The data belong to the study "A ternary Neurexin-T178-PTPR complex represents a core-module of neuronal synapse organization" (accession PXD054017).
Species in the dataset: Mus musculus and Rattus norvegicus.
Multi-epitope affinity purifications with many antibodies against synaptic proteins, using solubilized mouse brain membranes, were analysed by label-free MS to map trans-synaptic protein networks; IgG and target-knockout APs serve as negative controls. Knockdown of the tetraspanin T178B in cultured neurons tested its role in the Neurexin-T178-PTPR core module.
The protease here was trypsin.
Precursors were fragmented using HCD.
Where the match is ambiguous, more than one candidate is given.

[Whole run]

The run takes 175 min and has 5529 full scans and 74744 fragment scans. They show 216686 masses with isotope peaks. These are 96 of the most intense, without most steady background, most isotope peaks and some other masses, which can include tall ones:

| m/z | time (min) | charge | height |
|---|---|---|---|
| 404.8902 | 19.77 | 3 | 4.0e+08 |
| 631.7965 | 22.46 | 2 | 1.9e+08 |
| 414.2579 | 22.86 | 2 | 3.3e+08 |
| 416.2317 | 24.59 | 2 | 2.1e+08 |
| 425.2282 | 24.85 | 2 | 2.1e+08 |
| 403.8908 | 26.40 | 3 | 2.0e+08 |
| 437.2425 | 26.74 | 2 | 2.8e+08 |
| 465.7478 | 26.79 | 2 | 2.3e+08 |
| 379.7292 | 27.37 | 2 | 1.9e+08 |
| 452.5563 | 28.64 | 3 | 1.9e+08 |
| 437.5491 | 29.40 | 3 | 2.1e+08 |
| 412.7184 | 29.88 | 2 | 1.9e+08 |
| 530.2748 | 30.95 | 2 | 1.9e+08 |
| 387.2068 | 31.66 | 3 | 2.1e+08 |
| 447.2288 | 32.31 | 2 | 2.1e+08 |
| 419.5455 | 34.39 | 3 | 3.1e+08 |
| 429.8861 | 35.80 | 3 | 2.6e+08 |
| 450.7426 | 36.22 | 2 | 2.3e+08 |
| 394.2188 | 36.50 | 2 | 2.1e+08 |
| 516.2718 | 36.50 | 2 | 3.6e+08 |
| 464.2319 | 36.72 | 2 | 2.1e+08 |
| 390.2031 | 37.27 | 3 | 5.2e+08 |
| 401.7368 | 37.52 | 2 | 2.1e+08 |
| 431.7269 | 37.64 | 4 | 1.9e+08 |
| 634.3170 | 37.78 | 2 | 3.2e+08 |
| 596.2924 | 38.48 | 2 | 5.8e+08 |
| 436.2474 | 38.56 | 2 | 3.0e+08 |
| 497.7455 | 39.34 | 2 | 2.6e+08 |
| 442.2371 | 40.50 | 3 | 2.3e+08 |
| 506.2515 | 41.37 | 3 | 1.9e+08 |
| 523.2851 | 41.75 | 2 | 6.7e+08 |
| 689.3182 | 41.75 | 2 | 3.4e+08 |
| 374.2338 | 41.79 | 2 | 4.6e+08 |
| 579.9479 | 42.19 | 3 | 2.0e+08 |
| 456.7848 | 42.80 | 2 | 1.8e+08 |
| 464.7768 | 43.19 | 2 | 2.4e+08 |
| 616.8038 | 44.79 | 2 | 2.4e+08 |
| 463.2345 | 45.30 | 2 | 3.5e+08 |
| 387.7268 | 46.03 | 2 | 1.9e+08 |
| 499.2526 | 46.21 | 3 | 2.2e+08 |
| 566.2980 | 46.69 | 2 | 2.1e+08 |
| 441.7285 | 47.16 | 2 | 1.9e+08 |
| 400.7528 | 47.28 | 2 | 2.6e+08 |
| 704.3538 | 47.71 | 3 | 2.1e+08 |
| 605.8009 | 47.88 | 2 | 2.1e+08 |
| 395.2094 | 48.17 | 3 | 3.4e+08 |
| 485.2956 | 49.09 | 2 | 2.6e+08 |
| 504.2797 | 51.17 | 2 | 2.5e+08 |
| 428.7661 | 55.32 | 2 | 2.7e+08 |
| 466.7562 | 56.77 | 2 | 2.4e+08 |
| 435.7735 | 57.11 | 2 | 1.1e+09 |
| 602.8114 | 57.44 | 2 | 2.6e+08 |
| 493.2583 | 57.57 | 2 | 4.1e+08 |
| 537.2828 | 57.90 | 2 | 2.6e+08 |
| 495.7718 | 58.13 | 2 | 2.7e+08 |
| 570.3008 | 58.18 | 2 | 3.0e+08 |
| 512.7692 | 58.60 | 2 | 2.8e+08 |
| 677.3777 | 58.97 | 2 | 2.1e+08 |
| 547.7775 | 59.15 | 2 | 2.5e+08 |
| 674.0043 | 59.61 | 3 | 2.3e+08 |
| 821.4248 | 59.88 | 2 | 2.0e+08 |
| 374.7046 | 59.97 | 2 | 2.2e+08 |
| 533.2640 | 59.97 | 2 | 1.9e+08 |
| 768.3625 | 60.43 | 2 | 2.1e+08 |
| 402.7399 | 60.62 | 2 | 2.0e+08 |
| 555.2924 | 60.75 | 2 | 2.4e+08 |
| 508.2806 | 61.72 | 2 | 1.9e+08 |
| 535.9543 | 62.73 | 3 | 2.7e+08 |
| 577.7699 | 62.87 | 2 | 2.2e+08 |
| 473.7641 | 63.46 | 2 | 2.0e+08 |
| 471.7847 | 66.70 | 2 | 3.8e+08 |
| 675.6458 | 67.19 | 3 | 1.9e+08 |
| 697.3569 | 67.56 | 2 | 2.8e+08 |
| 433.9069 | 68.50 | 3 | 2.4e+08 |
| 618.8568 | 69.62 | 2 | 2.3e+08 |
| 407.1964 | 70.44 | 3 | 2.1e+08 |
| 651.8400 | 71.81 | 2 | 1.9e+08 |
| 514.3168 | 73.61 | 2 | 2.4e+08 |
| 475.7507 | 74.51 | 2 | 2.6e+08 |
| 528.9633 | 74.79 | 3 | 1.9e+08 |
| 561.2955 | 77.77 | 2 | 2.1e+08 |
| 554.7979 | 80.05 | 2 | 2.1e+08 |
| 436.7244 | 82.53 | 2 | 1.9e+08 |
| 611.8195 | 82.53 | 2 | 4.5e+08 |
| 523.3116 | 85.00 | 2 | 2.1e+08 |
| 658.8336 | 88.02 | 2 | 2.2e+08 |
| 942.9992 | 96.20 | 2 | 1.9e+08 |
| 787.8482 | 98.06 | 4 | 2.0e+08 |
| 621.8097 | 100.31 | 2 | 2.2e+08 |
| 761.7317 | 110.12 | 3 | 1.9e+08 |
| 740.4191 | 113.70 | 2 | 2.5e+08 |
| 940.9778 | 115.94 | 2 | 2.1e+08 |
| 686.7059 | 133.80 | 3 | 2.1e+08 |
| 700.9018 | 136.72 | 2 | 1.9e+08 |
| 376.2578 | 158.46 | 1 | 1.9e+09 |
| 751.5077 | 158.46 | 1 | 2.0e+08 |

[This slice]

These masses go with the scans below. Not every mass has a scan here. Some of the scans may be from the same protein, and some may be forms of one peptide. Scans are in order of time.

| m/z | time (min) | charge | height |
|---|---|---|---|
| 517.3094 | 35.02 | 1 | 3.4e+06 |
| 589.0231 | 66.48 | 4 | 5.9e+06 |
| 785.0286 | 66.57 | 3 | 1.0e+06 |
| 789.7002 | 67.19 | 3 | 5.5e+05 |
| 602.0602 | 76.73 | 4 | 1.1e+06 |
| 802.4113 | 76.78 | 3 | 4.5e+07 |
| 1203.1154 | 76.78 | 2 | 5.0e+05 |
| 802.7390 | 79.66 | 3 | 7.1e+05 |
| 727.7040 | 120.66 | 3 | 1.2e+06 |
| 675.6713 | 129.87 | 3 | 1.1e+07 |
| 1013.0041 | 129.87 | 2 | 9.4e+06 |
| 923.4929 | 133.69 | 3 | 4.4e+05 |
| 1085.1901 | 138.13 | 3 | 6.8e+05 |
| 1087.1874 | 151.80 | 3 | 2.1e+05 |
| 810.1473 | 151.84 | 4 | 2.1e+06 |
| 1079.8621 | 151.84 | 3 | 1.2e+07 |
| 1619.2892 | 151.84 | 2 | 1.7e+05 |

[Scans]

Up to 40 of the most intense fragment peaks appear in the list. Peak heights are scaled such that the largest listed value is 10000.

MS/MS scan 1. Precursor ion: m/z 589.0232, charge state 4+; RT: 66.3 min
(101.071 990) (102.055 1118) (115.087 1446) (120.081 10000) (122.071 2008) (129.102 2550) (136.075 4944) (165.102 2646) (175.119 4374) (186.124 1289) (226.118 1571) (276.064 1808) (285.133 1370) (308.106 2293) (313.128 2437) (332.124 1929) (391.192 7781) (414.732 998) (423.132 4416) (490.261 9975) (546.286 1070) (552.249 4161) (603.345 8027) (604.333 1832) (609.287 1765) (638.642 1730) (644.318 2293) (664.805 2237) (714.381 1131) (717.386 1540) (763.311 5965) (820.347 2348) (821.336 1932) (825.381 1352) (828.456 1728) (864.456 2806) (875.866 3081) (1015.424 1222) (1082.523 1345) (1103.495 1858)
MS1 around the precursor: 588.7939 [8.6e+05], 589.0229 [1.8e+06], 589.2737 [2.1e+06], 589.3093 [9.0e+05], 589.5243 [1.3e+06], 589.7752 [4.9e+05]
Assignments: 175.119 is y1 +R, 391.192 is y3 +SE, 490.261 is y4 +V, 603.345 is y5 +L, 828.456 is y7 +PQ, 414.732 is y7++, 644.318 is y16+++, 552.249 is y18++++ +C[+57.0215]D, 308.106 is b2 +FC[+57.0215], 423.132 is b3 +D, 763.311 is b12++, 875.866 is b14++ +PQ, 714.381 is y6-NH3, 186.124 is GK internal, 226.118 is PQ internal, 276.064 is C[+57.0215]D internal, 101.071 is Imm-Q, 102.055 is Imm-E, 120.081 is Imm-F, 136.075 is Imm-Y
Candidate sequences:
* FC[+57.0215]DPGKEYRPC[+57.0215]DPQLVSER - 90%
Protein: Spectrin beta chain (Sptbn2, Q68FG2)

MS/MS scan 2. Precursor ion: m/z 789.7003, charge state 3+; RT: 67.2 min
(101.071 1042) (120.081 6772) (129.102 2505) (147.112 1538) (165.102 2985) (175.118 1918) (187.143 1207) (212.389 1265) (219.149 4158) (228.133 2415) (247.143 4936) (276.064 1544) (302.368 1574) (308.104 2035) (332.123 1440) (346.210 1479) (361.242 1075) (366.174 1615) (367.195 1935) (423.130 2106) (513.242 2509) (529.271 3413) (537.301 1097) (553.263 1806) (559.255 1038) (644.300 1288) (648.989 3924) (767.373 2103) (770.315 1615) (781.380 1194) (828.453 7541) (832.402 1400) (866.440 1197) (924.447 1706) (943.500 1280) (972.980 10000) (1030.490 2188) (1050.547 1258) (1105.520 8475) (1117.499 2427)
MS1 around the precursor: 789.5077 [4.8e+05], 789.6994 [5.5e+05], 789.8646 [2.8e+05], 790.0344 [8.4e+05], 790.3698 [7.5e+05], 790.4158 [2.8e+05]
Assignments: 175.118 is y1 +R, 828.453 is y7, 767.373 is y12++, 924.447 is y15++ +GKE, 972.980 is y16++ +P, 648.989 is y16+++, 1030.490 is y17++ +D, 308.104 is b2 +FC[+57.0215], 423.130 is b3 +D, 770.315 is b12++, 276.064 is C[+57.0215]D internal, 101.071 is Imm-Q, 120.081 is Imm-F
Candidate sequences:
* FC[+57.0215]DPGKEYRPC[+71.0371]DPQLVSER - 35%
* other - 65%
Protein: Spectrin beta chain (Sptbn2, Q68FG2), if the peptide is right

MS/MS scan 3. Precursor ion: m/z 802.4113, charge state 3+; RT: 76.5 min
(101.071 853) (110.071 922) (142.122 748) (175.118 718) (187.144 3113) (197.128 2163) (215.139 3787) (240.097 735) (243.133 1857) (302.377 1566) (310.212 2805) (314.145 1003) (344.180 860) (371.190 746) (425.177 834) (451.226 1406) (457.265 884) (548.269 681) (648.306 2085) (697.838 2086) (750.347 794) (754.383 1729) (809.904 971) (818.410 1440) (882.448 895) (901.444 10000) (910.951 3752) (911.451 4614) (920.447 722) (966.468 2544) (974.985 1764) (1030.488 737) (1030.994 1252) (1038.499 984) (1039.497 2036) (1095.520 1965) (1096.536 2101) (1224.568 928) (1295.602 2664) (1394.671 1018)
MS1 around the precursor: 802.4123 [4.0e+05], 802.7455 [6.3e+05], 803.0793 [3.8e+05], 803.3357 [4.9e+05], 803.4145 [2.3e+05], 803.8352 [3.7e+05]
Assignments: 175.118 is y1 +R, 901.444 is y9, 451.226 is y9++, 1038.499 is y10 +H, 1095.520 is y11 +G, 548.269 is y11++, 1224.568 is y12 +E, 1295.602 is y13 +A, 648.306 is y13++, 1394.671 is y14 +V, 697.838 is y14++, 754.383 is y15++ +L, 818.410 is y16++ +Q, 882.448 is y17++ +Q, 910.951 is y18++ +G, 974.985 is y19++ +Q, 1039.497 is y20++ +E, 215.139 is b2 +LT, 457.265 is b4 +LE, 809.904 is y16-NH3++, 966.468 is y19-NH3++, 1030.488 is y20-H2O++, 1030.994 is y20-NH3++, 197.128 is b2-H2O, 310.212 is b3-H2O, 187.144 is a2, 243.133 is LE internal, 314.145 is QGQ internal, 344.180 is TLE internal, 371.190 is LEQ internal, 101.071 is Imm-Q, 110.071 is Imm-H, 911.451 is y18++ M+1, 1096.536 is y11 M+1
Candidate sequences:
* LTLEQGQQLVAEGHPGANQASTR - 99%
Protein: Spectrin beta chain (Sptbn2, Q68FG2)

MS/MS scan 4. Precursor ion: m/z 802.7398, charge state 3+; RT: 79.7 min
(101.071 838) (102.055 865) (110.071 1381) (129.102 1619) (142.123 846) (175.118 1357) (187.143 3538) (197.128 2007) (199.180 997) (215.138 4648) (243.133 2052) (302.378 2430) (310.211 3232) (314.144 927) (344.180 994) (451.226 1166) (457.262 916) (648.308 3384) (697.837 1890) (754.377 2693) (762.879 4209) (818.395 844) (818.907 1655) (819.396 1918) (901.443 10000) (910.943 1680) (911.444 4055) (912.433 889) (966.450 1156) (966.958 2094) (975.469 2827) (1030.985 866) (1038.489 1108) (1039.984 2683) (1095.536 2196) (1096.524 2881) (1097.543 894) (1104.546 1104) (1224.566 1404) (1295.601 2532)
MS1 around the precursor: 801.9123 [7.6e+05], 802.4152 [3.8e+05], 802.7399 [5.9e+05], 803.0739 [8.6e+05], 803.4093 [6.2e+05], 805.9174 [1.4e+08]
Assignments: 175.118 is y1 +R, 901.443 is y9, 451.226 is y9++, 1038.489 is y10 +H, 1095.536 is y11 +G, 1224.566 is y12 +E, 1295.601 is y13 +A, 648.308 is y13++, 697.837 is y14++ +V, 754.377 is y15++ +L, 818.907 is y16++ +Q[+0.9840], 911.444 is y18++ +GQ, 975.469 is y19++ +Q, 1039.984 is y20++ +E, 1096.524 is y21++ +L, 215.138 is b2 +LT, 457.262 is b4 +LE, 966.450 is y19-H2O++, 966.958 is y19-NH3++, 1030.985 is y20-H2O++, 197.128 is b2-H2O, 310.211 is b3-H2O, 187.143 is a2, 243.133 is LE internal, 314.144 is QGQ internal, 344.180 is TLE internal, 101.071 is Imm-Q, 102.055 is Imm-E, 110.071 is Imm-H, 819.396 is y16++ M+1
Candidate sequences:
* LTLEQGQQ[+0.9840]LVAEGHPGANQASTR - 50%
* LTLEQGQ[+0.9840]QLVAEGHPGANQASTR - 35%
* LTLEQ[+0.9840]GQQLVAEGHPGANQASTR - 15%
Protein: Spectrin beta chain (Sptbn2, Q68FG2)

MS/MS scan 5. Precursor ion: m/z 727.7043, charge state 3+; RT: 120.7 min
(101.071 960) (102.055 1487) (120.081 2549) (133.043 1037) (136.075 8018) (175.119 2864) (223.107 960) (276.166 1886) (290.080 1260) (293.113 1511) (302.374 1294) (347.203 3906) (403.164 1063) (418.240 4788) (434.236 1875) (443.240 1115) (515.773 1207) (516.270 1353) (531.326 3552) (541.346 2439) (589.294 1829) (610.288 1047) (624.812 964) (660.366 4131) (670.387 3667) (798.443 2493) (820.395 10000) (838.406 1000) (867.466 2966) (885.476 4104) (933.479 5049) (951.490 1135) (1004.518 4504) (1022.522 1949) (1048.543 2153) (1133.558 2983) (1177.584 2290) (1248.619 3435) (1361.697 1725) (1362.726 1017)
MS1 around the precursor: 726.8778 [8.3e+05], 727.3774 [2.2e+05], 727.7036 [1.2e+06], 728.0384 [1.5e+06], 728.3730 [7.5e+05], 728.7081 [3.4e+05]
Assignments: 175.119 is y1 +R, 276.166 is y2 +T, 347.203 is y3 +A, 418.240 is y4 +A, 531.326 is y5 +L, 660.366 is y6 +E, 820.395 is y7 +C[+57.0215], 933.479 is y8 +L, 1004.518 is y9 +A, 1133.558 is y10 +E, 541.346 is b5, 670.387 is b6 +E, 798.443 is b7 +Q, 885.476 is b8 +S, 443.240 is b8++, 1048.543 is b9 +Y, 1177.584 is b10 +E, 589.294 is b10++, 1248.619 is b11 +A, 624.812 is b11++, 1361.697 is b12 +L, 120.081 is b2-NH3++, 867.466 is b8-H2O, 434.236 is b8-H2O++, 515.773 is b9-H2O++, 290.080 is C[+57.0215]E internal, 293.113 is YE internal, 403.164 is LC[+57.0215]E internal, 101.071 is Imm-Q, 102.055 is Imm-E, 133.043 is Imm-C(cam), 136.075 is Imm-Y, 516.270 is b9-H2O++ M+1
Candidate sequences:
* RVATLEQSYEALC[+57.0215]ELAATR - 99%
Protein: Spectrin beta chain (Sptbn2, Q68FG2)

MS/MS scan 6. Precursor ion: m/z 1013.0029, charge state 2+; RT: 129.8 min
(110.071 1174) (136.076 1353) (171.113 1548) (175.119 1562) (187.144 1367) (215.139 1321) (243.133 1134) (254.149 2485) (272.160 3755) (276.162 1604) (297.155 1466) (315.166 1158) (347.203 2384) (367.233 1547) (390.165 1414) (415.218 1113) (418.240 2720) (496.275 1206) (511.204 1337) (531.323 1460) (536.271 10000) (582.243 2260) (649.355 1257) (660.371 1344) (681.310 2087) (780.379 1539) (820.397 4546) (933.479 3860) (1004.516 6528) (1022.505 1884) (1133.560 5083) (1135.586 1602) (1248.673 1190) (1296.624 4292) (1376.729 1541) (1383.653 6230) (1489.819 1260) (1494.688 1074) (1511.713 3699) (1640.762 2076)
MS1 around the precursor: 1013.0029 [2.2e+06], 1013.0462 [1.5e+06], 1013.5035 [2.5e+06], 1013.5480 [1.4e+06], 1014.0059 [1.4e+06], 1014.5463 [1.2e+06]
Relative to scan 5, this peptide measures about 156.10 Da lighter. The peaks in common include that scan's y3, y4, y5, y6, y7, y8, y9 and y10.
Assignments: 175.119 is y1 +R, 347.203 is y3 +AT, 418.240 is y4 +A, 531.323 is y5 +L, 660.371 is y6 +E, 820.397 is y7 +C[+57.0215], 933.479 is y8 +L, 1004.516 is y9 +A, 1133.560 is y10 +E, 1296.624 is y11 +Y, 1383.653 is y12 +S, 1511.713 is y13 +Q, 1640.762 is y14 +E, 171.113 is b2 +VA, 272.160 is b3 +T, 1494.688 is b13, 254.149 is b3-H2O, 367.233 is b4-H2O, 496.275 is b5-H2O, 187.144 is TL-CO internal, 215.139 is TL internal, 243.133 is LE internal, 415.218 is ATLE internal, 136.076 is Imm-Y
Candidate sequences:
* VATLEQSYEALC[+57.0215]ELAATR - 99%
Protein: Spectrin beta chain (Sptbn2, Q68FG2)
Further peaks fit a co-eluting peptide: NMGAHAVVLELLQIPYEK (2+, m/z 1013.05): 511.204 is b5, 536.271 is y4, 582.243 is b6, 649.355 is y5, 681.310 is b7, 780.379 is b8, 1022.505 is b10, 1135.586 is b11, 1248.673 is b12, 1376.729 is b13, 1489.819 is b14

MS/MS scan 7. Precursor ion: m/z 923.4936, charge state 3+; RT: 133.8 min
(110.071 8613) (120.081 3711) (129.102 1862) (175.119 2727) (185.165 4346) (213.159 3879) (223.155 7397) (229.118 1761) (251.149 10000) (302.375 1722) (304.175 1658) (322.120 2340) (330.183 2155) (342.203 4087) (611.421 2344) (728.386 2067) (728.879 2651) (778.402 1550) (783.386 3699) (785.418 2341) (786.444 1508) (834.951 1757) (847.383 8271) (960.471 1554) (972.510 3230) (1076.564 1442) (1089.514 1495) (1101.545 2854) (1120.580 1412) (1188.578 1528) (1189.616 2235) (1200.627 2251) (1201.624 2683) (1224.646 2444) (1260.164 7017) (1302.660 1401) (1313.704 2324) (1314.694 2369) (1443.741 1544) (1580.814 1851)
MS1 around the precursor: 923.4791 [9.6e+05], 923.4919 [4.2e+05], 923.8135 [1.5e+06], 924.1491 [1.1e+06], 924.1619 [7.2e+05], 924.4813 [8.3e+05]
Assignments: 175.119 is y1 +R, 786.444 is y7, 972.510 is y9 +AD, 1101.545 is y10 +E, 1200.627 is y11 +V, 1313.704 is y12 +L, 251.149 is b2 +HL, 1076.564 is b10, 728.386 is b13++ +LHE, 1224.646 is b23-NH3++, 223.155 is a2, 185.165 is LV-CO internal, 213.159 is LV internal, 229.118 is VE internal, 342.203 is DLL internal, 110.071 is Imm-H, 728.879 is b13++ M+1, 1201.624 is y11 M+1, 1314.694 is y12 M+1
Candidate sequences:
* HLAGVEDLLQLHELVEADIAVQAER - 90%
Protein: Spectrin beta chain (Sptbn2, Q68FG2)

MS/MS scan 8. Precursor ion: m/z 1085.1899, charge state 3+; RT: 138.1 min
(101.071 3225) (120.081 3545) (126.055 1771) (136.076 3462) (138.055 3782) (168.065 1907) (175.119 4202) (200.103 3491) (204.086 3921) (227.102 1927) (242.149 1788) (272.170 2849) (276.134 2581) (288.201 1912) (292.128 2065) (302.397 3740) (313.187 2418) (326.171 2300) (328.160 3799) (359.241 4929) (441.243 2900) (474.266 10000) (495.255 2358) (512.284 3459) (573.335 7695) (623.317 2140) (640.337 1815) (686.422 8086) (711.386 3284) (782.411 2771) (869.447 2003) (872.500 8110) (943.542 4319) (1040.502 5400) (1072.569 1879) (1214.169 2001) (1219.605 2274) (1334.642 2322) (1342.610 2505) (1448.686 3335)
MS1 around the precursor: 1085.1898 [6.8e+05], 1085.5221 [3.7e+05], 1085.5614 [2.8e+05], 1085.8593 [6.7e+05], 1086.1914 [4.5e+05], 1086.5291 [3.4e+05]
Assignments: 175.119 is y1 +R, 288.201 is y2 +L, 359.241 is y3 +A, 474.266 is y4 +D, 573.335 is y5 +V, 686.422 is y6 +L, 872.500 is y7 +W, 943.542 is y8 +A, 1072.569 is y9 +E, 1219.605 is y10 +M[+15.9949], 1334.642 is y11 +D, 1448.686 is y12 +N, 200.103 is b2 +AQ, 328.160 is b3 +Q, 441.243 is b4 +L, 512.284 is b5 +A, 640.337 is b6 +Q, 711.386 is b7 +A, 782.411 is b8 +A, 869.447 is b9 +S, 495.255 is b5-NH3, 623.317 is b6-NH3, 242.149 is QL internal, 276.134 is QF internal, 292.128 is YQ internal, 313.187 is QLA internal, 101.071 is Imm-Q, 120.081 is Imm-F, 136.076 is Imm-Y
Candidate sequences:
* AQQLAQAASLYQFQADANDM[+15.9949]EAWLVDALR - 99%
Protein: Spectrin beta chain (Sptbn2, Q68FG2)

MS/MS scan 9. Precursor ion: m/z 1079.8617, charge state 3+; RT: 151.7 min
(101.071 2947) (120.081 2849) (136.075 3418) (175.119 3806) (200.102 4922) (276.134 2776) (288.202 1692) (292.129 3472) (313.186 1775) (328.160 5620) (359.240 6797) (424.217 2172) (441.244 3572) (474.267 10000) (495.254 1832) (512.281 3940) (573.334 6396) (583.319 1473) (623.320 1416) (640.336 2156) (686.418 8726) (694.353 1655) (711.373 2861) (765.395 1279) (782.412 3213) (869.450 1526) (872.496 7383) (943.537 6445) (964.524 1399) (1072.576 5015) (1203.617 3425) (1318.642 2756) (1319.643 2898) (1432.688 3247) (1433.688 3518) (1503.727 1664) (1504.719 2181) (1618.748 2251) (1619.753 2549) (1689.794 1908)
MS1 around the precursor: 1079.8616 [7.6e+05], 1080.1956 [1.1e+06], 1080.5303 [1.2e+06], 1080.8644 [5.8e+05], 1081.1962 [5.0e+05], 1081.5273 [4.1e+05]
Compared with scan 8, this peptide measures about 15.98 Da lighter. Shared peaks include that scan's y2, y3, y4, y5, y6, y7, y8 and y9. Moved by the same mass: scan 8's y10 to 1203.617, y11 to 1318.642, y12 to 1432.688.
Assignments: 175.119 is y1 +R, 288.202 is y2 +L, 359.240 is y3 +A, 474.267 is y4 +D, 573.334 is y5 +V, 686.418 is y6 +L, 872.496 is y7 +W, 943.537 is y8 +A, 1072.576 is y9 +E, 1203.617 is y10 +M, 1318.642 is y11 +D, 1432.688 is y12 +N, 1503.727 is y13 +A, 1618.748 is y14 +D, 1689.794 is y15 +A, 200.102 is b2 +AQ, 328.160 is b3 +Q, 441.244 is b4 +L, 512.281 is b5 +A, 640.336 is b6 +Q, 711.373 is b7 +A, 782.412 is b8 +A, 869.450 is b9 +S, 424.217 is b4-NH3, 495.254 is b5-NH3, 694.353 is b7-NH3, 765.395 is b8-NH3, 964.524 is b10-H2O, 276.134 is QF internal, 292.129 is YQ internal, 313.186 is QLA internal, 101.071 is Imm-Q, 120.081 is Imm-F, 136.075 is Imm-Y, 1319.643 is y11 M+1, 1433.688 is y12 M+1, 1504.719 is y13 M+1, 1619.753 is y14 M+1
Candidate sequences:
* AQQLAQAASLYQFQADANDMEAWLVDALR - 99%
Protein: Spectrin beta chain (Sptbn2, Q68FG2)

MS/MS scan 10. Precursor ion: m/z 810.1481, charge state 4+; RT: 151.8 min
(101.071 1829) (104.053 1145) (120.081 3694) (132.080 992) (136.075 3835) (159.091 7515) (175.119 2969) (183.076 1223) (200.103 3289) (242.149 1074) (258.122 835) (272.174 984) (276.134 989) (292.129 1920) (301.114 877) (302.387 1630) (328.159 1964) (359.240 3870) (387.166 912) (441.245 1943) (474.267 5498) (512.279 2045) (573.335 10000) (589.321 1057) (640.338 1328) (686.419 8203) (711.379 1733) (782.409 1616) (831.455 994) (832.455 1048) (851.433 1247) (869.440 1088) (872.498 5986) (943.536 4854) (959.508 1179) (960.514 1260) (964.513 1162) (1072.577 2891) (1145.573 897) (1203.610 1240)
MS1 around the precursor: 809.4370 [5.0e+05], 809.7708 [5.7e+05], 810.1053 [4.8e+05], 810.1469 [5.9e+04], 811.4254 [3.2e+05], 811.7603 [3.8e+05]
The same neutral mass as scan 9, in a different charge state and at about the same time. The peaks in common include that scan's y3, y4, y5, y6, y7, y8, y9 and y10.
Assignments: 175.119 is y1 +R, 359.240 is y3 +AL, 474.267 is y4 +D, 573.335 is y5 +V, 686.419 is y6 +L, 872.498 is y7 +W, 943.536 is y8 +A, 1072.577 is y9 +E, 1203.610 is y10 +M, 200.103 is b2 +AQ, 328.159 is b3 +Q, 441.245 is b4 +L, 512.279 is b5 +A, 640.338 is b6 +Q, 711.379 is b7 +A, 782.409 is b8 +A, 869.440 is b9 +S, 183.076 is b2-NH3, 851.433 is b9-H2O, 964.513 is b10-H2O, 242.149 is QL internal, 258.122 is AW internal, 276.134 is QF internal, 292.129 is YQ internal, 301.114 is DAN internal, 387.166 is EAW internal, 101.071 is Imm-Q, 104.053 is Imm-M, 120.081 is Imm-F, 136.075 is Imm-Y, 159.091 is Imm-W
Candidate sequences:
* AQQLAQAASLYQFQADANDMEAWLVDALR - 99%
Protein: Spectrin beta chain (Sptbn2, Q68FG2)

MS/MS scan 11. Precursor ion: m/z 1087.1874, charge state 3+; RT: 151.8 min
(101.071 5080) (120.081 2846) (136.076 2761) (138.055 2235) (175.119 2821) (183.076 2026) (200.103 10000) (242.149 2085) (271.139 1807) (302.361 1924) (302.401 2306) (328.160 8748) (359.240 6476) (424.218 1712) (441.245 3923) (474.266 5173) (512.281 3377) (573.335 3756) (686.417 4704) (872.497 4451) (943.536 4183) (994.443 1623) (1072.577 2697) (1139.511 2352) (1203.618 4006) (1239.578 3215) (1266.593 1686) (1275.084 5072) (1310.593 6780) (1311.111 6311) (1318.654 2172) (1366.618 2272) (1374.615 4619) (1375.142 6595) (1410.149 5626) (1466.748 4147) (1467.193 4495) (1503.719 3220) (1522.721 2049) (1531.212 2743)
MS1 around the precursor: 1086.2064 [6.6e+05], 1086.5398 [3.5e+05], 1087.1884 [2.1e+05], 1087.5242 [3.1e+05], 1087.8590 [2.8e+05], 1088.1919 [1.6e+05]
Relative to scan 10, this peptide measures about 21.98 Da heavier. The peaks in common include scan 10's y3, y4, y5, y6, y7, y8, y9 and y10.
Assignments: 175.119 is y1 +R, 359.240 is y3 +AL, 474.266 is y4 +D, 573.335 is y5 +V, 686.417 is y6 +L, 872.497 is y7 +W, 943.536 is y8 +A, 1072.577 is y9 +E, 1203.618 is y10 +M, 1318.654 is y11 +D, 1503.719 is y13 +AN, 1139.511 is y19++, 1239.578 is y21++ +SL, 1275.084 is y22++ +A, 1410.149 is y25++ +AQA, 200.103 is b2 +AQ, 328.160 is b3 +Q, 441.245 is b4 +L, 512.281 is b5 +A, 183.076 is b2-NH3, 424.218 is b4-NH3, 242.149 is QL internal, 271.139 is AQA internal, 101.071 is Imm-Q, 120.081 is Imm-F, 136.076 is Imm-Y
Candidate sequences:
* AQQLAQAASLYQFQADANDMEAWLVDALR and a sodium ion in place of a proton (+21.982 Da), position not fixed by the fragments - 90%
Protein: Spectrin beta chain (Sptbn2, Q68FG2)

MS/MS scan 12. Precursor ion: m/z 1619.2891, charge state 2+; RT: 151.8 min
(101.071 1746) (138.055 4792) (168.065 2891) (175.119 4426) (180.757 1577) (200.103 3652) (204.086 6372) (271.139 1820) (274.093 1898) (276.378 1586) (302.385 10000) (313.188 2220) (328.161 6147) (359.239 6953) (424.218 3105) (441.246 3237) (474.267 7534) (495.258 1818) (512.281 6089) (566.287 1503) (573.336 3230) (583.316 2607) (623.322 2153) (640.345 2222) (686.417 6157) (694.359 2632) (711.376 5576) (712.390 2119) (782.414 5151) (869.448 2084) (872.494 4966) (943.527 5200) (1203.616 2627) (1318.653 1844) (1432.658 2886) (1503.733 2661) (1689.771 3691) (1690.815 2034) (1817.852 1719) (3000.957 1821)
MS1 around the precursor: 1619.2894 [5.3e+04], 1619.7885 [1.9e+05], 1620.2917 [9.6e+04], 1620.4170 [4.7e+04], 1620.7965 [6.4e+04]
The same neutral mass as scan 10, in a different charge state and at about the same time. The peaks in common include that scan's y1, y3, y4, y5, y6, y7, y8 and y10.
Assignments: 175.119 is y1 +R, 359.239 is y3 +AL, 474.267 is y4 +D, 573.336 is y5 +V, 686.417 is y6 +L, 872.494 is y7 +W, 943.527 is y8 +A, 1203.616 is y10 +ME, 1318.653 is y11 +D, 1503.733 is y13 +AN, 1689.771 is y15 +AD, 1817.852 is y16 +Q, 200.103 is b2 +AQ, 328.161 is b3 +Q, 441.246 is b4 +L, 512.281 is b5 +A, 640.345 is b6 +Q, 711.376 is b7 +A, 782.414 is b8 +A, 869.448 is b9 +S, 424.218 is b4-NH3, 495.258 is b5-NH3, 623.322 is b6-NH3, 694.359 is b7-NH3, 271.139 is AQA internal, 313.188 is QLA internal, 101.071 is Imm-Q, 712.390 is b7 M+1
Candidate sequences:
* AQQLAQAASLYQFQADANDMEAWLVDALR - 99%
Protein: Spectrin beta chain (Sptbn2, Q68FG2)

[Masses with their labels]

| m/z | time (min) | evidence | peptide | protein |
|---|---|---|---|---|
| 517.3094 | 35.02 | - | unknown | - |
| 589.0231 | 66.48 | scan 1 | FC[+57.0215]DPGKEYRPC[+57.0215]DPQLVSER | Sptbn2 |
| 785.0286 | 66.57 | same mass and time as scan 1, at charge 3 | FC[+57.0215]DPGKEYRPC[+57.0215]DPQLVSER | Sptbn2 |
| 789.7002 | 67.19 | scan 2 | FC[+57.0215]DPGKEYRPC[+71.0371]DPQLVSER (only a guess) | Sptbn2, if the peptide is right |
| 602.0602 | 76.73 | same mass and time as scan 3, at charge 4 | LTLEQGQQLVAEGHPGANQASTR | Sptbn2 |
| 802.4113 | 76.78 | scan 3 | LTLEQGQQLVAEGHPGANQASTR | Sptbn2 |
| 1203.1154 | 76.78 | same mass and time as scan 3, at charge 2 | LTLEQGQQLVAEGHPGANQASTR | Sptbn2 |
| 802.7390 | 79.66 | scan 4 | LTLEQGQQ[+0.9840]LVAEGHPGANQASTR (site uncertain) | Sptbn2 |
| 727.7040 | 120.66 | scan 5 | RVATLEQSYEALC[+57.0215]ELAATR | Sptbn2 |
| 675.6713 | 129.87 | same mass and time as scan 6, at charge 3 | VATLEQSYEALC[+57.0215]ELAATR | Sptbn2 |
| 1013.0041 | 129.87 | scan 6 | VATLEQSYEALC[+57.0215]ELAATR | Sptbn2 |
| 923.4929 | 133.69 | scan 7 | HLAGVEDLLQLHELVEADIAVQAER | Sptbn2 |
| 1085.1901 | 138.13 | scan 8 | AQQLAQAASLYQFQADANDM[+15.9949]EAWLVDALR | Sptbn2 |
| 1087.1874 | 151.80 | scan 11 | AQQLAQAASLYQFQADANDMEAWLVDALR plus a sodium ion in place of a proton (+21.982 Da), site not determined | Sptbn2 |
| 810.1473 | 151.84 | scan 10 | AQQLAQAASLYQFQADANDMEAWLVDALR | Sptbn2 |
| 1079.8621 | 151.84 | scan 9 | AQQLAQAASLYQFQADANDMEAWLVDALR | Sptbn2 |
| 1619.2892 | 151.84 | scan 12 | AQQLAQAASLYQFQADANDMEAWLVDALR | Sptbn2 |

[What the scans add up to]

- Scans 1, 3, 4, 5, 6, 7, 8, 9, 10, 11 and 12: 6 peptides of Spectrin beta chain (Sptbn2, Q68FG2). These scans cover residues 562-586, 597-633, 699-721 and 740-768 of its 2388 residues. Scan 2 may belong here too.